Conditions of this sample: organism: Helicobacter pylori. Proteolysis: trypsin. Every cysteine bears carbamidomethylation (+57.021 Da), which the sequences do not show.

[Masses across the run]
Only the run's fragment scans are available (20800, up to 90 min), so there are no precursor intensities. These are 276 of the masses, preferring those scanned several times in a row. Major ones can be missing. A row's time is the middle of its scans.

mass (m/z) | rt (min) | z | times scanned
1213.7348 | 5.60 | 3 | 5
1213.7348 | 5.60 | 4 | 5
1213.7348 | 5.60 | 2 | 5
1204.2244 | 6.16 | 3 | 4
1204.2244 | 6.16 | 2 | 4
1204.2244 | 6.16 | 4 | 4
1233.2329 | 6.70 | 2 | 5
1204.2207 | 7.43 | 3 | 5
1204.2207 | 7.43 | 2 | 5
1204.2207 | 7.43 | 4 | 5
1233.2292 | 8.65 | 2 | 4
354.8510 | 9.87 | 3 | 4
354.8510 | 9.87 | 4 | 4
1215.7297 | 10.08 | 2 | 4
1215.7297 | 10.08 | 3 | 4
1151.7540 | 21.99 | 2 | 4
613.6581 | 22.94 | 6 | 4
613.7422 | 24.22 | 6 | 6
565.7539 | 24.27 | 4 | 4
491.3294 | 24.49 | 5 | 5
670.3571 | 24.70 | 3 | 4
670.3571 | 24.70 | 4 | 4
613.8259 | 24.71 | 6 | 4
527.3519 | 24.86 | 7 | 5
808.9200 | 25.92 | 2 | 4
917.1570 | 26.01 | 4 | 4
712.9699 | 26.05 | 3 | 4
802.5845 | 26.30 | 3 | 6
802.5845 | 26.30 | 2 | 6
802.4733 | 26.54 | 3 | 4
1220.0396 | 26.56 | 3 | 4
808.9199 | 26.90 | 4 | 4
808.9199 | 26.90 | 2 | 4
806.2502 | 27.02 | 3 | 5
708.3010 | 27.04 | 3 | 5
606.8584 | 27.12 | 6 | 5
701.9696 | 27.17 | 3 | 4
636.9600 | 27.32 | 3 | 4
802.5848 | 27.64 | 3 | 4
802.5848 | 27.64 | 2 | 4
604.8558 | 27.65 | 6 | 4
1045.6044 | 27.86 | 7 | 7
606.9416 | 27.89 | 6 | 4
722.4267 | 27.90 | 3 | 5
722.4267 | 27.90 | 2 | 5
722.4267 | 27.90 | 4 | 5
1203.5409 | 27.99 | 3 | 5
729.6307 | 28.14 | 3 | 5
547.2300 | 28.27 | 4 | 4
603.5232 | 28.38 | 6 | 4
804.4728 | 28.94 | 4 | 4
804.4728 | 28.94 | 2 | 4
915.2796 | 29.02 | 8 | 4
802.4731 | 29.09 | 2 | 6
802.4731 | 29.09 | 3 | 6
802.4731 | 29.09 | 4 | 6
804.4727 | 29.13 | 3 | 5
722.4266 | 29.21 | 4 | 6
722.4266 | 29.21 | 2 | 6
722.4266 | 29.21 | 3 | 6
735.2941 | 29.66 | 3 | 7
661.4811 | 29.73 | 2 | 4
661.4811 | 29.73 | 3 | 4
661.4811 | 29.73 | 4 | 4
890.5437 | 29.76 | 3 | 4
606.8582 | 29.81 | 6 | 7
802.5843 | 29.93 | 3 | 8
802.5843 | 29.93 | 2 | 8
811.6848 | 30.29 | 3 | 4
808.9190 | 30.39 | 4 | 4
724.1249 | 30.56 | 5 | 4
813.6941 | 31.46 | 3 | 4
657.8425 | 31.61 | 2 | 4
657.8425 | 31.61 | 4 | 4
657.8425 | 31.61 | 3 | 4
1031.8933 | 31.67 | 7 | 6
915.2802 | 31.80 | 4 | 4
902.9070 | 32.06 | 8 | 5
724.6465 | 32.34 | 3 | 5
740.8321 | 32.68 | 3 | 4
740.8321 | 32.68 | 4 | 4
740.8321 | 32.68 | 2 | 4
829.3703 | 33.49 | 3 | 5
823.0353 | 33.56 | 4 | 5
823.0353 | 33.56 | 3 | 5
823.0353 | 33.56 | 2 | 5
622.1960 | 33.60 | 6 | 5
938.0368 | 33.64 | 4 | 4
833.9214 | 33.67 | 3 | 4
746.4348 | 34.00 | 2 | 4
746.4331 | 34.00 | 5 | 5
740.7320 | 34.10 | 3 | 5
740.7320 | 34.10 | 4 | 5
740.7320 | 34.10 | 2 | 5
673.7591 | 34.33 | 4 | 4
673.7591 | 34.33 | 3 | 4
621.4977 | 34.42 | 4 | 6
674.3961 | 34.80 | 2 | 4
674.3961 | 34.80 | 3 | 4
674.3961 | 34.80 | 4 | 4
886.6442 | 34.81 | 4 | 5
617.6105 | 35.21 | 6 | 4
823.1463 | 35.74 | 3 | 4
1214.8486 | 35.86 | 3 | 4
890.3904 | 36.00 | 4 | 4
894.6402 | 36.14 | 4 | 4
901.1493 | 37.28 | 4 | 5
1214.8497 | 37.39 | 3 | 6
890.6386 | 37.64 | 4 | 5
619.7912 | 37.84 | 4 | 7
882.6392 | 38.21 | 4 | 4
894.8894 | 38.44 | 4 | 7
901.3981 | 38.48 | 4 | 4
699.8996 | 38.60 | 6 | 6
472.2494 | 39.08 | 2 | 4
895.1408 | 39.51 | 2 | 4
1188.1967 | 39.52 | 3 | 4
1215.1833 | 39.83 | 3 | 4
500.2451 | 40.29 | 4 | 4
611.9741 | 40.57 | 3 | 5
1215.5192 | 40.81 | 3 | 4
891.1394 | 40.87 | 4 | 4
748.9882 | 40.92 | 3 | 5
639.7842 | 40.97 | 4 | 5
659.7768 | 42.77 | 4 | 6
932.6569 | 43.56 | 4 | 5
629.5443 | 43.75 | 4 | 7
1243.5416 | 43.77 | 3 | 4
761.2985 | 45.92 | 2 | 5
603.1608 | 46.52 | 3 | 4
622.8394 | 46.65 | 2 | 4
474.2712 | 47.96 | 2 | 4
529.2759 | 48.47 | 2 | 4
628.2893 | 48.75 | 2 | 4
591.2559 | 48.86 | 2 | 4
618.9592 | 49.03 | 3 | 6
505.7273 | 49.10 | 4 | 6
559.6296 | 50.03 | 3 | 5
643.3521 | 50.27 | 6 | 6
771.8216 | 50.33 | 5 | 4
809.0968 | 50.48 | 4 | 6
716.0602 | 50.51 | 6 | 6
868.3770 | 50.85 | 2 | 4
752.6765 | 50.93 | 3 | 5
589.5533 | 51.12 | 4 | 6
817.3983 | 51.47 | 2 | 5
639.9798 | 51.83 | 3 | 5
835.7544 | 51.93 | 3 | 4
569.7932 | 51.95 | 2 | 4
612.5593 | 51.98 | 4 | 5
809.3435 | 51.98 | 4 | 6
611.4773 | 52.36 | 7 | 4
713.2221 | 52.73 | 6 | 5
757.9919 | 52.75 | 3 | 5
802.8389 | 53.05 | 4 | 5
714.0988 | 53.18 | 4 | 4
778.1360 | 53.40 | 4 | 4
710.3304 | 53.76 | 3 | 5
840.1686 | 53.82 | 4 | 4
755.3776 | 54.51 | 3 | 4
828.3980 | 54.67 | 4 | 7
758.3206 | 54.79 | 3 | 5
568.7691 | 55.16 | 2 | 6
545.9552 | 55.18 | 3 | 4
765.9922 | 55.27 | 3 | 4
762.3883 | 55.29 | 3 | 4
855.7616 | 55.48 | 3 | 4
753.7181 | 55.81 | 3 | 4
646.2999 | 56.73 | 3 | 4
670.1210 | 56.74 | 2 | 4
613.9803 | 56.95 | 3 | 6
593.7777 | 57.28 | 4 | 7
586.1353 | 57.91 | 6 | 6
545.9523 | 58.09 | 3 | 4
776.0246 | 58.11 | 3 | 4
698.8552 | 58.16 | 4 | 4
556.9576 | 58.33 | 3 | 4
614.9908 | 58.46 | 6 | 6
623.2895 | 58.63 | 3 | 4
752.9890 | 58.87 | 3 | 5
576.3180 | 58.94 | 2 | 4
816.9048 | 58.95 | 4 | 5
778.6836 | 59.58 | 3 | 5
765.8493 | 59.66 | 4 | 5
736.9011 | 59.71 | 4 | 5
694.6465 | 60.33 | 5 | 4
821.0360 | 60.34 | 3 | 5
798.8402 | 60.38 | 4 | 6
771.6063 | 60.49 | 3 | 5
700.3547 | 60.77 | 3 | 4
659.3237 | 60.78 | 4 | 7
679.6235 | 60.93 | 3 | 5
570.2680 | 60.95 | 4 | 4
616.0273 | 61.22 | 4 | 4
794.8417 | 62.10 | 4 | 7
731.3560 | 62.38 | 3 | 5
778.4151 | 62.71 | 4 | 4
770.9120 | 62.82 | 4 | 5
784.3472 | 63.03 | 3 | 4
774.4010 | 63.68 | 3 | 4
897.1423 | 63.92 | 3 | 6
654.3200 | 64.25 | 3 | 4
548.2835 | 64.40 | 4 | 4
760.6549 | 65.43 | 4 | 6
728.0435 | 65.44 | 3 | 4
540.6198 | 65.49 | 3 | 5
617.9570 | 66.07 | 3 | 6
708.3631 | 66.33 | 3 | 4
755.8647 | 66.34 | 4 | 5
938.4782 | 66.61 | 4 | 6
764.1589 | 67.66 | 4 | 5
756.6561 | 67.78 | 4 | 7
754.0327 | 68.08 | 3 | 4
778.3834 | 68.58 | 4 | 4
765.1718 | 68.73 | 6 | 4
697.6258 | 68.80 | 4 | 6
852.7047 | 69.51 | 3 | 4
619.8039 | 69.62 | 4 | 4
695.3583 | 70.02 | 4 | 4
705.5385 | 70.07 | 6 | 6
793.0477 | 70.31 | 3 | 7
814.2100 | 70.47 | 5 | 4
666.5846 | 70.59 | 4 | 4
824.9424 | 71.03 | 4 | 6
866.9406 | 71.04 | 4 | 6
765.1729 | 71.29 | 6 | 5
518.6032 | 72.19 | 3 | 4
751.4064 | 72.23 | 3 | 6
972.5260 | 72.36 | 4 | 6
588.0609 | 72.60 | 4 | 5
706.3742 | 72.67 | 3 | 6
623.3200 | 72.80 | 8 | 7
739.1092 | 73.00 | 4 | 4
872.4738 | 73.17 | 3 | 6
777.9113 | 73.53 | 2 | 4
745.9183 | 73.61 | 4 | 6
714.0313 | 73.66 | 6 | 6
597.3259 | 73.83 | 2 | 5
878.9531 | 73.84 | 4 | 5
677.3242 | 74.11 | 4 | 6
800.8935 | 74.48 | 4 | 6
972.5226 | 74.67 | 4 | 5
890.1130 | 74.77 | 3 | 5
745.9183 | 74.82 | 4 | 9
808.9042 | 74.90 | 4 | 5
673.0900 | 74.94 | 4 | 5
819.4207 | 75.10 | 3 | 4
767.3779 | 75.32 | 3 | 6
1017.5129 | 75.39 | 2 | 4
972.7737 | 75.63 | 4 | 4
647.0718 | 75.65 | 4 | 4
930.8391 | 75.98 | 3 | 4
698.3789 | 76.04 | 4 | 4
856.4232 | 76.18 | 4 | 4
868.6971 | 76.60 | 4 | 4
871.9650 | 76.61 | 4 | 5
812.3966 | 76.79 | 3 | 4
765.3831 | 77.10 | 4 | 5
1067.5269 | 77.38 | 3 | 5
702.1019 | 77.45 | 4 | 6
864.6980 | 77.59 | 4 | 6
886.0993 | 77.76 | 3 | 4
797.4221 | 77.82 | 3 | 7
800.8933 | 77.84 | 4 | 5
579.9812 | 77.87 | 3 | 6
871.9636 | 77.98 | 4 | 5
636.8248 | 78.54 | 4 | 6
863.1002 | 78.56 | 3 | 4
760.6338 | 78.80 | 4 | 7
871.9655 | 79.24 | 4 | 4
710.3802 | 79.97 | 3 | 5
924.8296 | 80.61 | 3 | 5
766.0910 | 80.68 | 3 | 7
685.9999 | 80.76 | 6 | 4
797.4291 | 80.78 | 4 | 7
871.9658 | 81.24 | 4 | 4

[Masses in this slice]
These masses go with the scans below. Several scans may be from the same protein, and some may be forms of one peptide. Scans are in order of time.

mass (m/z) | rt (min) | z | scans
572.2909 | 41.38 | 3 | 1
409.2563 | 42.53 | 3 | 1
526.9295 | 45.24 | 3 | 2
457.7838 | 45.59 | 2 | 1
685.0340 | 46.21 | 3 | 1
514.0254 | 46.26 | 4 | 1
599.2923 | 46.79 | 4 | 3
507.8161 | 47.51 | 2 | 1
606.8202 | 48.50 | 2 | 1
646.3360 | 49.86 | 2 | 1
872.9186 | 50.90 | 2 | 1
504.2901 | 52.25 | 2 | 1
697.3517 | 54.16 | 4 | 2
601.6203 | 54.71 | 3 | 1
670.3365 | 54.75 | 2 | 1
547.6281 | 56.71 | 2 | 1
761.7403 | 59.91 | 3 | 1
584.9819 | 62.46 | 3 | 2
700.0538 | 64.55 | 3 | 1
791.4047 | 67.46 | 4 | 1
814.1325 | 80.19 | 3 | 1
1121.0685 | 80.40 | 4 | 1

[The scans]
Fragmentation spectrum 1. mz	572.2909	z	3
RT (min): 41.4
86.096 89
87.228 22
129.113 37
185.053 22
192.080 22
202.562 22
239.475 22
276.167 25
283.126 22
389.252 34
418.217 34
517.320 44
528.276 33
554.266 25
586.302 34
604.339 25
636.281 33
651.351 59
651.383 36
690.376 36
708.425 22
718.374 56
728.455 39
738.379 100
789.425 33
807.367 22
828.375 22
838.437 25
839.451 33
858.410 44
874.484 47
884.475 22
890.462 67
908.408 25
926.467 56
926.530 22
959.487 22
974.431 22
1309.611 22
Proposed sequence: RFGGVSNASTSFDITR
Estimated confidence: 45%
Also possible: RFGGVSNASTSFDLTR (confidence 45%)
Mass alone cannot separate the I and L versions.
What each peak is for the first candidate:
276.167	y2
389.252	y3
651.351	y5
738.379	y6
926.467	y8
418.217	b4
718.374	b7
586.302	b6-H2O
858.410	b9-H2O
959.487	b10-H2O
129.113	a1
86.096	L/I immonium

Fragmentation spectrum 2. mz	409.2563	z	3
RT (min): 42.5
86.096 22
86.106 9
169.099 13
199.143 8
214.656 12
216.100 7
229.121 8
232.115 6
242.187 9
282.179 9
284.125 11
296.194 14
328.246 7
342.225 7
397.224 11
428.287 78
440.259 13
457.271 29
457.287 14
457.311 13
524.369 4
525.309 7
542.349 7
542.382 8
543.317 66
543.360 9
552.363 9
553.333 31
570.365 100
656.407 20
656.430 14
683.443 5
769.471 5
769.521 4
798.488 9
Proposed sequence: KLSQLIDPAIK
Estimated confidence: 99%
Also possible: none found
What each peak is:
428.287	y4
543.317	y5
656.407	y6
769.471	y7
242.187	b2
457.271	b4
570.365	b5
683.443	b6
342.225	b6^2
525.309	y5-H2O
553.333	b5-NH3
169.099	internal PA
216.100	internal SQ
229.121	internal ID
284.125	internal DPA
86.096	L/I immonium

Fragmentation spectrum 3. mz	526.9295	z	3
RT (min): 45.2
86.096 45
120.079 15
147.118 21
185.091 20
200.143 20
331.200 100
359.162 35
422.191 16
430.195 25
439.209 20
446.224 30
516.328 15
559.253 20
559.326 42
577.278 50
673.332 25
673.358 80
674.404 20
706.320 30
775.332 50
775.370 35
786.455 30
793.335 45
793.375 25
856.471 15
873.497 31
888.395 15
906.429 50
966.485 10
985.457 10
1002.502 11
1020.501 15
Proposed sequence: KDDAFESLNLDPSK
Estimated confidence: 99%
Also possible: none found
What each peak is:
331.200	y3
446.224	y4
673.358	y6
786.455	y7
1002.502	y9
359.162	b3
430.195	b4
706.320	b6
793.335	b7
906.429	b8
673.332	b12^2
559.253	b5-H2O
775.332	b7-H2O
888.395	b8-H2O
86.096	L/I immonium
120.079	F immonium

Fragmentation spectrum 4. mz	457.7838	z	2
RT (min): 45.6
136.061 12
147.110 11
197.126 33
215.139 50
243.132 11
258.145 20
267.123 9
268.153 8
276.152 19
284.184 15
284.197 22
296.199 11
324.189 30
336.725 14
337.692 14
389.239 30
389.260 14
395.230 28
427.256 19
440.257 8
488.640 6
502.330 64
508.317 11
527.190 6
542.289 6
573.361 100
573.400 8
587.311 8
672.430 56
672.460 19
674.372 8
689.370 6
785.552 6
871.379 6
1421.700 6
Proposed sequence: EIVALLEK
Estimated confidence: 99%
Also possible: none found
What each peak is:
147.110	y1
276.152	y2
389.239	y3
502.330	y4
573.361	y5
672.430	y6
243.132	b2
258.145	y2-H2O
324.189	b3-H2O
395.230	b4-H2O
508.317	b5-H2O
215.139	a2
284.197	internal IVA
427.256	internal ALLE

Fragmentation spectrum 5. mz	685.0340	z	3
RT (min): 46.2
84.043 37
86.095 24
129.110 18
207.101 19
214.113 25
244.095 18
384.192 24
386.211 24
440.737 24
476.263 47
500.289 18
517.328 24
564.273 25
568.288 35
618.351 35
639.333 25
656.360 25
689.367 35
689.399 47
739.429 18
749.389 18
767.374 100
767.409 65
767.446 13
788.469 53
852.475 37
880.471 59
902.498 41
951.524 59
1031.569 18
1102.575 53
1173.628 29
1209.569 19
Proposed sequence: RPQADAQLAAENVATQLEK
Estimated confidence: 90%
Also possible: none found
What each peak is:
618.351	y5
689.399	y6
788.469	y7
902.498	y8
1102.575	y10
1173.628	y11
568.288	b5
639.333	b6
767.374	b7
384.192	b7^2
880.471	b8
440.737	b8^2
951.524	b9
476.263	b9^2
386.211	y7-NH3^2
852.475	a8
244.095	internal EN
86.095	L/I immonium

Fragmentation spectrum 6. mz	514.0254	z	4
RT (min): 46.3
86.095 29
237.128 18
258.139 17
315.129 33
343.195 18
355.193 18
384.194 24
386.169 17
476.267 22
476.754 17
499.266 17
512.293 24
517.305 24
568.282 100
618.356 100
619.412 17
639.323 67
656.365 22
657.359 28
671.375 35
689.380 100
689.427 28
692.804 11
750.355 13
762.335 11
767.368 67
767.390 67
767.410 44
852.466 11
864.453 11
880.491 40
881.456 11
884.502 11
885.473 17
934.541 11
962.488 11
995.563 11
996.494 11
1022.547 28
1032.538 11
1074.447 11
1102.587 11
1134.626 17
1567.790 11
Same neutral mass as scan 5, at another charge and at about the same time. Shared peaks include scan 5's b5, b6, b7, b7^2, b9^2, y5 and y10.
Proposed sequence: RPQADAQLAAENVATQLEK
Estimated confidence: 90%
Also possible: none found
What each peak is:
517.305	y4
618.356	y5
689.380	y6
1102.587	y10
568.282	b5
639.323	b6
767.390	b7
384.194	b7^2
476.267	b9^2
1022.547	b10
671.375	y6-H2O
884.502	y8-H2O
885.473	y8-NH3
750.355	b7-NH3
386.169	internal QADA
86.095	L/I immonium

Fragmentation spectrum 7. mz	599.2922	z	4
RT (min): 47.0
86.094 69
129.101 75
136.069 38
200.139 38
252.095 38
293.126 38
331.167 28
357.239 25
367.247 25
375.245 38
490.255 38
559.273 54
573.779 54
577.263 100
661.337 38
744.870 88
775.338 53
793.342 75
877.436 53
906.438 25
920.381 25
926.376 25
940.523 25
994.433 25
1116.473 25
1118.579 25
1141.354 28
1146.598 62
Proposed sequence: KDDAFESLNLDPSKQESDLDK
Estimated confidence: 90%
Also possible: none found
What each peak is:
490.255	y4
573.779	y10^2
744.870	y13^2
577.263	b5
793.342	b7
906.438	b8
129.101	y1-H2O
559.273	y5-H2O
775.338	b7-H2O
331.167	a3
86.094	L/I immonium

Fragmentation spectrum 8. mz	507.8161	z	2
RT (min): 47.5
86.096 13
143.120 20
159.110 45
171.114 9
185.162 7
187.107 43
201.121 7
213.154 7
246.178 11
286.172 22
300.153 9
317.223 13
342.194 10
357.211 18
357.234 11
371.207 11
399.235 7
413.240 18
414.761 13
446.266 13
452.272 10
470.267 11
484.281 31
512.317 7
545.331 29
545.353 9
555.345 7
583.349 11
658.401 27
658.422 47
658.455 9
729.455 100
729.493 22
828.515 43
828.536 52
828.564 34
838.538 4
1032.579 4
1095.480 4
Proposed sequence: SVVAIVEAVK
Estimated confidence: 99%
Also possible: none found
What each peak is:
246.178	y2
317.223	y3
446.266	y4
545.331	y5
658.422	y6
729.455	y7
828.515	y8
414.761	y8^2
187.107	b2
286.172	b3
357.211	b4
159.110	a2
171.114	internal VA
300.153	internal VEA
413.240	internal AIVE
86.096	L/I immonium

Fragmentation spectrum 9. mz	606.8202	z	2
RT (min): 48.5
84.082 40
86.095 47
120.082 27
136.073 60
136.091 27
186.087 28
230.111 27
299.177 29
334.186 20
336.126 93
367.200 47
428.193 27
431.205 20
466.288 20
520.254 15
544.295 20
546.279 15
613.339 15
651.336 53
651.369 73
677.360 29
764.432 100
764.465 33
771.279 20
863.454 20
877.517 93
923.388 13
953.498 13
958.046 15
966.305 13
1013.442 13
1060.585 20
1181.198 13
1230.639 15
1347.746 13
Proposed sequence: DGYLIANVYGK
Estimated confidence: 90%
Also possible: none found
What each peak is:
367.200	y3
651.336	y6
764.432	y7
877.517	y8
84.082	K-NH3 immonium
86.095	L/I immonium
136.073	Y immonium

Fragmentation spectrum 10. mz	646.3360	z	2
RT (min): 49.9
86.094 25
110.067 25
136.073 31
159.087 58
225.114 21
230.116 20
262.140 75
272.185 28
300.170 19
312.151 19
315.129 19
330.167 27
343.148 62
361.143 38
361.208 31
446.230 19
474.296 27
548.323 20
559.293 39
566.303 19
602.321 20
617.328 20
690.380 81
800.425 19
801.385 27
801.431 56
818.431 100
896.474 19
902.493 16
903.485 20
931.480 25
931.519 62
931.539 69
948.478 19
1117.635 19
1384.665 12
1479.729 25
Proposed sequence: SSWLQSELVDK
Estimated confidence: 99%
Also possible: none found
What each peak is:
262.140	y2
361.208	y3
474.296	y4
690.380	y6
818.431	y7
931.519	y8
559.293	y9^2
800.425	y7-H2O
801.385	y7-NH3
343.148	b3-H2O
330.167	internal SEL
86.094	L/I immonium

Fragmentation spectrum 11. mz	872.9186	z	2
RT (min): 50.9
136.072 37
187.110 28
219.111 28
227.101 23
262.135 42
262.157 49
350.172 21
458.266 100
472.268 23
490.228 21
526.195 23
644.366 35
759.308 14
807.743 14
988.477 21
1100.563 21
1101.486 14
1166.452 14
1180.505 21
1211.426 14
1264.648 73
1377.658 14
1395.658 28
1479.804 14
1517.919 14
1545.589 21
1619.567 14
Proposed sequence: SVYMGDSDFVSVPVDK
Estimated confidence: 80%
Also possible: SVYM(ox)GDADFVSVPVDK (confidence 10%)
More than one sequence is compatible with the scan.
What each peak is for the first candidate:
262.135	y2
458.266	y4
644.366	y6
1395.658	y13
187.110	b2
350.172	b3
1101.486	b10
1377.658	y13-H2O

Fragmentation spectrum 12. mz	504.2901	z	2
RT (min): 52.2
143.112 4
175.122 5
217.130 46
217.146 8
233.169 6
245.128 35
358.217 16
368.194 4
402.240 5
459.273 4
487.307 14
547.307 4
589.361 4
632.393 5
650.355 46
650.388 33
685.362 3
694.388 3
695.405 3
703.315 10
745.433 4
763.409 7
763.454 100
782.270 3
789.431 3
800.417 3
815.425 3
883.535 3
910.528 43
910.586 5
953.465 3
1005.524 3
Proposed sequence: PFIFTNIR
Estimated confidence: 25%
Also possible: MLLRSYPK (confidence 25%)
More than one sequence is compatible with the scan.
What each peak is for the first candidate:
175.122	y1
402.240	y3
650.355	y5
763.454	y6
910.528	y7
245.128	b2
358.217	b3
745.433	y6-H2O
217.130	a2

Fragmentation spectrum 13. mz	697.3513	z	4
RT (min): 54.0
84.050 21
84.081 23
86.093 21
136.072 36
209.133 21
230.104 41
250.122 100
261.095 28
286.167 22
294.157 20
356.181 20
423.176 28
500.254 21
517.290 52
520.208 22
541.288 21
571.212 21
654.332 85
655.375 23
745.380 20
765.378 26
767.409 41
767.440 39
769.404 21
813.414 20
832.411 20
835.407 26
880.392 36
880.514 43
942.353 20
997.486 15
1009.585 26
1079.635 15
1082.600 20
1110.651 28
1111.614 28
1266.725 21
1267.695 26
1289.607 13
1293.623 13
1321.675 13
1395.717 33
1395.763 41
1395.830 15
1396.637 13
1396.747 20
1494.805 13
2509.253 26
Proposed sequence: NYAQEELDSNKVEGVTEILHVNER
Estimated confidence: 90%
Also possible: none found
What each peak is:
654.332	y5
767.409	y6
880.514	y7
1395.717	y12
1494.805	y13
813.414	y21^3
2509.253	y22
500.254	y4-NH3
250.122	a2
84.081	K-NH3 immonium
86.093	L/I immonium

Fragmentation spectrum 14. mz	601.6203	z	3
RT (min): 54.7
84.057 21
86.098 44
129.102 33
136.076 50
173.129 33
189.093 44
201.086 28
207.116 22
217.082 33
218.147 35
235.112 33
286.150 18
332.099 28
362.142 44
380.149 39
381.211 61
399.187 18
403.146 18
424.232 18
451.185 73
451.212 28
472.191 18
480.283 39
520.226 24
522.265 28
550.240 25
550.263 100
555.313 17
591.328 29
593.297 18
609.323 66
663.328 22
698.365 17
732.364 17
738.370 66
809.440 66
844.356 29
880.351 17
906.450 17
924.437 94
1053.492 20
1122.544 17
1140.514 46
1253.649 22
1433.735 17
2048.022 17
Proposed sequence: DTYAVISEDAEEVYAK
Estimated confidence: 99%
Also possible: none found
What each peak is:
218.147	y2
381.211	y3
480.283	y4
609.323	y5
738.370	y6
924.437	y8
1053.492	y9
1140.514	y10
217.082	b2
380.149	b3
451.185	b4
550.240	b5
663.328	b6
129.102	y1-H2O
732.364	b7-H2O
201.086	internal AE
403.146	internal SEDA
86.098	L/I immonium
136.076	Y immonium

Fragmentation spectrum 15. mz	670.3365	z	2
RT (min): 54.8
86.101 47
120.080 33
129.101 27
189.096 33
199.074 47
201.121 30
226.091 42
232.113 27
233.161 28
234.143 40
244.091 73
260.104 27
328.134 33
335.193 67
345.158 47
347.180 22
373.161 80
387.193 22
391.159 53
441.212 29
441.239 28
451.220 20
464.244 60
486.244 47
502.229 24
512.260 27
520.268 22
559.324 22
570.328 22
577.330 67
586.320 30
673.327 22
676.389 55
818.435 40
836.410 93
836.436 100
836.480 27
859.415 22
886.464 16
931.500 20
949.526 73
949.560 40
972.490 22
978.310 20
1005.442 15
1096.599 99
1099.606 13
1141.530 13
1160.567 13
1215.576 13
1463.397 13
Proposed sequence: ENFICVLETSK
Estimated confidence: 99%
Also possible: none found
What each peak is:
234.143	y2
335.193	y3
464.244	y4
577.330	y5
676.389	y6
836.410	y7
244.091	b2
391.159	b3
129.101	y1-H2O
931.500	y8-H2O
486.244	b4-H2O
859.415	b7-NH3
502.229	internal CVLE
120.080	F immonium

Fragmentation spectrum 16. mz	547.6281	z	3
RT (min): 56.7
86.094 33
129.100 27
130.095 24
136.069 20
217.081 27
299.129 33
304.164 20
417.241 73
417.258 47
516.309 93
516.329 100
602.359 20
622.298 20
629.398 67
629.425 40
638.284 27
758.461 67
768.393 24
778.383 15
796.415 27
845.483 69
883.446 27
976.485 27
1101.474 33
Proposed sequence: ELYYAGVSEIVIER
Estimated confidence: 90%
Also possible: none found
What each peak is:
304.164	y2
417.241	y3
516.309	y4
629.398	y5
845.483	y7
622.298	b5-H2O
778.383	b7-H2O
217.081	internal SE
86.094	L/I immonium

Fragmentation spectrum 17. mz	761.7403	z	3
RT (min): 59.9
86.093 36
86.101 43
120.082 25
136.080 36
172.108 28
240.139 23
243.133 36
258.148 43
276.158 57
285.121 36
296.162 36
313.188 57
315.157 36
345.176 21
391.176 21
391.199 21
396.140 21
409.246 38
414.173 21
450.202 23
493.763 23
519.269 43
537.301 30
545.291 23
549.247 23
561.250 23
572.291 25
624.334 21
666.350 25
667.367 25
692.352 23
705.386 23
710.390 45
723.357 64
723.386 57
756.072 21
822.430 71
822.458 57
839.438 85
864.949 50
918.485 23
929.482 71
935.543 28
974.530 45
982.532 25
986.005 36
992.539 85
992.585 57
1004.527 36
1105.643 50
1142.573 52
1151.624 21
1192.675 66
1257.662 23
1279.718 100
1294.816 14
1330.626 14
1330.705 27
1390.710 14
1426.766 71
Proposed sequence: QALLESSQFSSLGLVGFKDEK
Estimated confidence: 99%
Also possible: none found
What each peak is:
276.158	y2
391.176	y3
519.269	y4
666.350	y5
723.357	y6
822.430	y7
992.539	y9
1105.643	y10
1192.675	y11
1426.766	y13
864.949	y16^2
929.482	y17^2
986.005	y18^2
313.188	b3
1004.527	b19^2
258.148	y2-H2O
918.485	y8-NH3
974.530	y9-H2O
296.162	b3-NH3
409.246	b4-NH3
537.301	b5-H2O
624.334	b6-H2O
839.438	b8-H2O
172.108	a2
756.072	parent-NH3^3
243.133	internal LE
345.176	internal SSLG
391.199	internal FKD
450.202	internal SSQF
120.082	F immonium

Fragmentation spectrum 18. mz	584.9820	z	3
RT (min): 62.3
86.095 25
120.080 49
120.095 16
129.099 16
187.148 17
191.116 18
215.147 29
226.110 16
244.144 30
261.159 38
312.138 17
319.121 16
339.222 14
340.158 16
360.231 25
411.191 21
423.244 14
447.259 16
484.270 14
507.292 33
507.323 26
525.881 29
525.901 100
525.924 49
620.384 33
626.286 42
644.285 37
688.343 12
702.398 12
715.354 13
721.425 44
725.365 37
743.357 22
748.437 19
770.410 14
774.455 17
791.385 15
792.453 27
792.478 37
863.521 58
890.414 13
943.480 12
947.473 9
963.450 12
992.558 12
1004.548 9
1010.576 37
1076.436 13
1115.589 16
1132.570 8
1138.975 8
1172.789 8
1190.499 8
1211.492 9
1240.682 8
Proposed sequence: EEVASAGVFAATIFVNK
Estimated confidence: 99%
Also possible: none found
What each peak is:
261.159	y2
360.231	y3
507.292	y4
620.384	y5
721.425	y6
792.453	y7
1010.576	y9
644.285	b7
743.357	b8
890.414	b9
774.455	y7-H2O
423.244	y8-H2O^2
992.558	y9-H2O
411.191	b4-H2O
626.286	b7-H2O
86.095	L/I immonium
120.080	F immonium

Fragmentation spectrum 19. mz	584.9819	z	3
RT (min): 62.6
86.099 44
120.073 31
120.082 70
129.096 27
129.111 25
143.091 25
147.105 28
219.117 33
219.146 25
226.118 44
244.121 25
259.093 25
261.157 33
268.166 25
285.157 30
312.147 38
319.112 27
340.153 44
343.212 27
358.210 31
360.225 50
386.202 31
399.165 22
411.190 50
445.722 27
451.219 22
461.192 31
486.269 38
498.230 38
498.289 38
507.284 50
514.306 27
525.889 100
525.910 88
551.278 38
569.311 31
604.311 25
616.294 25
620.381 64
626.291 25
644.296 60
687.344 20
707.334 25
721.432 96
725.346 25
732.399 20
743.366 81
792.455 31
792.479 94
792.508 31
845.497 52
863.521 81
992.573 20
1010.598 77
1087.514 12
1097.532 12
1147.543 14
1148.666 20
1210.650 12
The same precursor as scan 18 and at about the same time. The peaks in common include scan 18's b7, b8, y2, y3, y4, y5, y6 and y7.
Proposed sequence: EEVASAGVFAATIFVNK
Estimated confidence: 99%
Also possible: none found
What each peak is:
261.157	y2
360.225	y3
507.284	y4
620.381	y5
721.432	y6
792.455	y7
259.093	b2
644.296	b7
743.366	b8
845.497	y8-H2O
992.573	y9-H2O
1148.666	y11-H2O
340.153	b3-H2O
411.190	b4-H2O
626.291	b7-H2O
725.346	b8-H2O
616.294	a7
86.099	L/I immonium
120.082	F immonium

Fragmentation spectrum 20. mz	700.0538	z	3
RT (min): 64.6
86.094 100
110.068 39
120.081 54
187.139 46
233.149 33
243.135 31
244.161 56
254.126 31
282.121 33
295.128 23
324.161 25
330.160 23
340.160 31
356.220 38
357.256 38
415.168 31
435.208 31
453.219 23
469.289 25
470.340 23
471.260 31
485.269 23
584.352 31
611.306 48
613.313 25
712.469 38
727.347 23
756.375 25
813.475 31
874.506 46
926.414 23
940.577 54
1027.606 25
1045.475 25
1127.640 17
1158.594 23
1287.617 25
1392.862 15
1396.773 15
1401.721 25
Proposed sequence: TLDGNQSVETIEVEIILPK
Estimated confidence: 90%
Also possible: none found
What each peak is:
244.161	y2
357.256	y3
470.340	y4
712.469	y6
940.577	y8
330.160	b3
1045.475	b10
1158.594	b11
1287.617	b12
926.414	b9-H2O
356.220	internal EII
86.094	L/I immonium

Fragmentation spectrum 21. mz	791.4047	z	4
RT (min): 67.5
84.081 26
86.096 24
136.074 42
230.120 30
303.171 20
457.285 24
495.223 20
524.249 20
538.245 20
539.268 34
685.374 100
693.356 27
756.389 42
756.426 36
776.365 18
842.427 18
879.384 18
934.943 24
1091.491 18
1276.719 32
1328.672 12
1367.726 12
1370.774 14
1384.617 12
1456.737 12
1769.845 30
Proposed sequence: LASQAFSHNMQLQDESVFLFIAGGNPNVK
Estimated confidence: 60%
Also possible: none found
What each peak is:
457.285	y4
685.374	y7
1276.719	y12
842.427	b8
1328.672	b12
1456.737	b13
1769.845	b16-H2O
934.943	b17-H2O^2
84.081	K-NH3 immonium
86.096	L/I immonium

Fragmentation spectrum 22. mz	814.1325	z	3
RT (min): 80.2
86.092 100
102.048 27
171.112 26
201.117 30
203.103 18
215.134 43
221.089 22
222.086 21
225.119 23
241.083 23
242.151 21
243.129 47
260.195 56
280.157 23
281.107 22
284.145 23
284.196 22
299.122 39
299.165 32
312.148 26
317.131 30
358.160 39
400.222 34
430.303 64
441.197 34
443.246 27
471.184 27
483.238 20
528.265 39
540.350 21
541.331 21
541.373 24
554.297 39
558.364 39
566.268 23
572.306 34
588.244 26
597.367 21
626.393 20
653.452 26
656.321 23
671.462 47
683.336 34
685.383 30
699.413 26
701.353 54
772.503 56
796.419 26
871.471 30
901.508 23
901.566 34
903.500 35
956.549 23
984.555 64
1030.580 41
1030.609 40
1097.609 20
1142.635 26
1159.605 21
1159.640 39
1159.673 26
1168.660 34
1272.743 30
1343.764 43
Proposed sequence: LEDITEILGLAIEEETIQGILK
Estimated confidence: 90%
Also possible: none found
What each peak is:
260.195	y2
430.303	y4
558.364	y5
772.503	y7
1030.580	y9
1159.605	y10
1343.764	y12
243.129	b2
358.160	b3
1097.609	b10
1168.660	b11
541.331	y5-NH3
225.119	b2-H2O
683.336	b6-H2O
796.419	b7-H2O
242.151	internal GLA
284.196	internal ILG
400.222	internal TIQG

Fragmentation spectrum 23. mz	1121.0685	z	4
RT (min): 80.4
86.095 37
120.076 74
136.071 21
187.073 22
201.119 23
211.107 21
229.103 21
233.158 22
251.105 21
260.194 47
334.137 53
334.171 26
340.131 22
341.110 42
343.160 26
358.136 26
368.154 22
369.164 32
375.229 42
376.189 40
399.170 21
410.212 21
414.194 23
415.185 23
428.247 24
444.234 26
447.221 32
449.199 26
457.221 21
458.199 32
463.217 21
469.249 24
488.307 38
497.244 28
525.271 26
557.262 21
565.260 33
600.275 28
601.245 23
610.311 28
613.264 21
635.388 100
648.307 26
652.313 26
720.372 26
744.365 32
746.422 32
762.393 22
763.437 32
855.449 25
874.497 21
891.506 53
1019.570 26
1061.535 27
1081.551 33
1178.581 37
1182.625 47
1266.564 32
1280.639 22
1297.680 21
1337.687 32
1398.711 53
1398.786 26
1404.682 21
Proposed sequence: ADFISNLESSSDVAGLFADYLVQNDLQGLTDYQQQFLDLK
Estimated confidence: 45%
Also possible: ADFISNLESSSDVAGLFADYLVQNDIQGLTDYQQQFLDLK (confidence 45%)
Mass alone cannot separate the I and L versions.
What each peak is for the first candidate:
260.194	y2
375.229	y3
488.307	y4
635.388	y5
763.437	y6
891.506	y7
1019.570	y8
1182.625	y9
1297.680	y10
1398.711	y11
187.073	b2
334.137	b3
447.221	b4
648.307	b6
1266.564	b12
746.422	y6-NH3
1280.639	y10-NH3
744.365	b7-NH3
376.189	internal DFI
86.095	L/I immonium

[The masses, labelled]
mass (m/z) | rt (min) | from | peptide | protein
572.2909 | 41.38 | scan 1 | RFGGVSNASTSFDITR (I or L uncertain) | pqqE
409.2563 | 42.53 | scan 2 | KLSQLIDPAIK | Glutathione hydrolase proenzyme (A0A238GXH4)
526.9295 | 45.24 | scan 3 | KDDAFESLNLDPSK | SPOR domain-containing protein (A0A7K1NY59)
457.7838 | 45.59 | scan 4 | EIVALLEK | pqqE
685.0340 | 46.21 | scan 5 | RPQADAQLAAENVATQLEK | rpsC
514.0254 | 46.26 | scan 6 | RPQADAQLAAENVATQLEK | rpsC
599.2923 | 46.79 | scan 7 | KDDAFESLNLDPSKQESDLDK | SPOR domain-containing protein (A0A7K1NY59)
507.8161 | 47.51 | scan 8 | SVVAIVEAVK | rpsJ
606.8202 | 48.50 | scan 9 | DGYLIANVYGK | rplY
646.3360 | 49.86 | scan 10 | SSWLQSELVDK | pqqE
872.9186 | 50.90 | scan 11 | SVYMGDSDFVSVPVDK (uncertain) | a variant or close relative of Glutathione hydrolase proenzyme (A0A238GXH4), if the peptide is right
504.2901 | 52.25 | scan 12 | PFIFTNIR (only a guess) | -
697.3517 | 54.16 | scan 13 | NYAQEELDSNKVEGVTEILHVNER | rnj
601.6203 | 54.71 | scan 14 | DTYAVISEDAEEVYAK | mqo
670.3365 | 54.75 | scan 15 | ENFICVLETSK | fur
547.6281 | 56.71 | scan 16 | ELYYAGVSEIVIER | rpsC
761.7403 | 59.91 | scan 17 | QALLESSQFSSLGLVGFKDEK | rnj
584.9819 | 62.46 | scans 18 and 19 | EEVASAGVFAATIFVNK | a variant or close relative of rnj
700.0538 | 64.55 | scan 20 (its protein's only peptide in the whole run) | TLDGNQSVETIEVEIILPK | minE (rests on one peptide)
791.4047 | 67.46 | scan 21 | LASQAFSHNMQLQDESVFLFIAGGNPNVK (uncertain) | pqqE, if the peptide is right
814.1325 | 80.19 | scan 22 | LEDITEILGLAIEEETIQGILK | pheT
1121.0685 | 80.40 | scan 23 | ADFISNLESSSDVAGLFADYLVQNDLQGLTDYQQQFLDLK (I or L uncertain) | a variant or close relative of pqqE

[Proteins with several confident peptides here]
- Scans 1, 4, 10 and 23: 4 peptides of Zinc protease PqqE (pqqE, O25656) or of its close relatives. Scan 21 may belong here too.
- Scans 3 and 7: 2 peptides of SPOR domain-containing protein (F7218_00255, A0A7K1NY59). These scans cover residues 72-92 of its 269 residues.
- Scans 5, 6 and 16: 2 peptides of Small ribosomal subunit protein uS3 (rpsC, Q9ZJR9). These scans cover residues 46-59 and 108-126 of its 234 residues.
- Scans 13, 17, 18 and 19: 3 peptides of Ribonuclease J (rnj, P56185) or of its close relatives.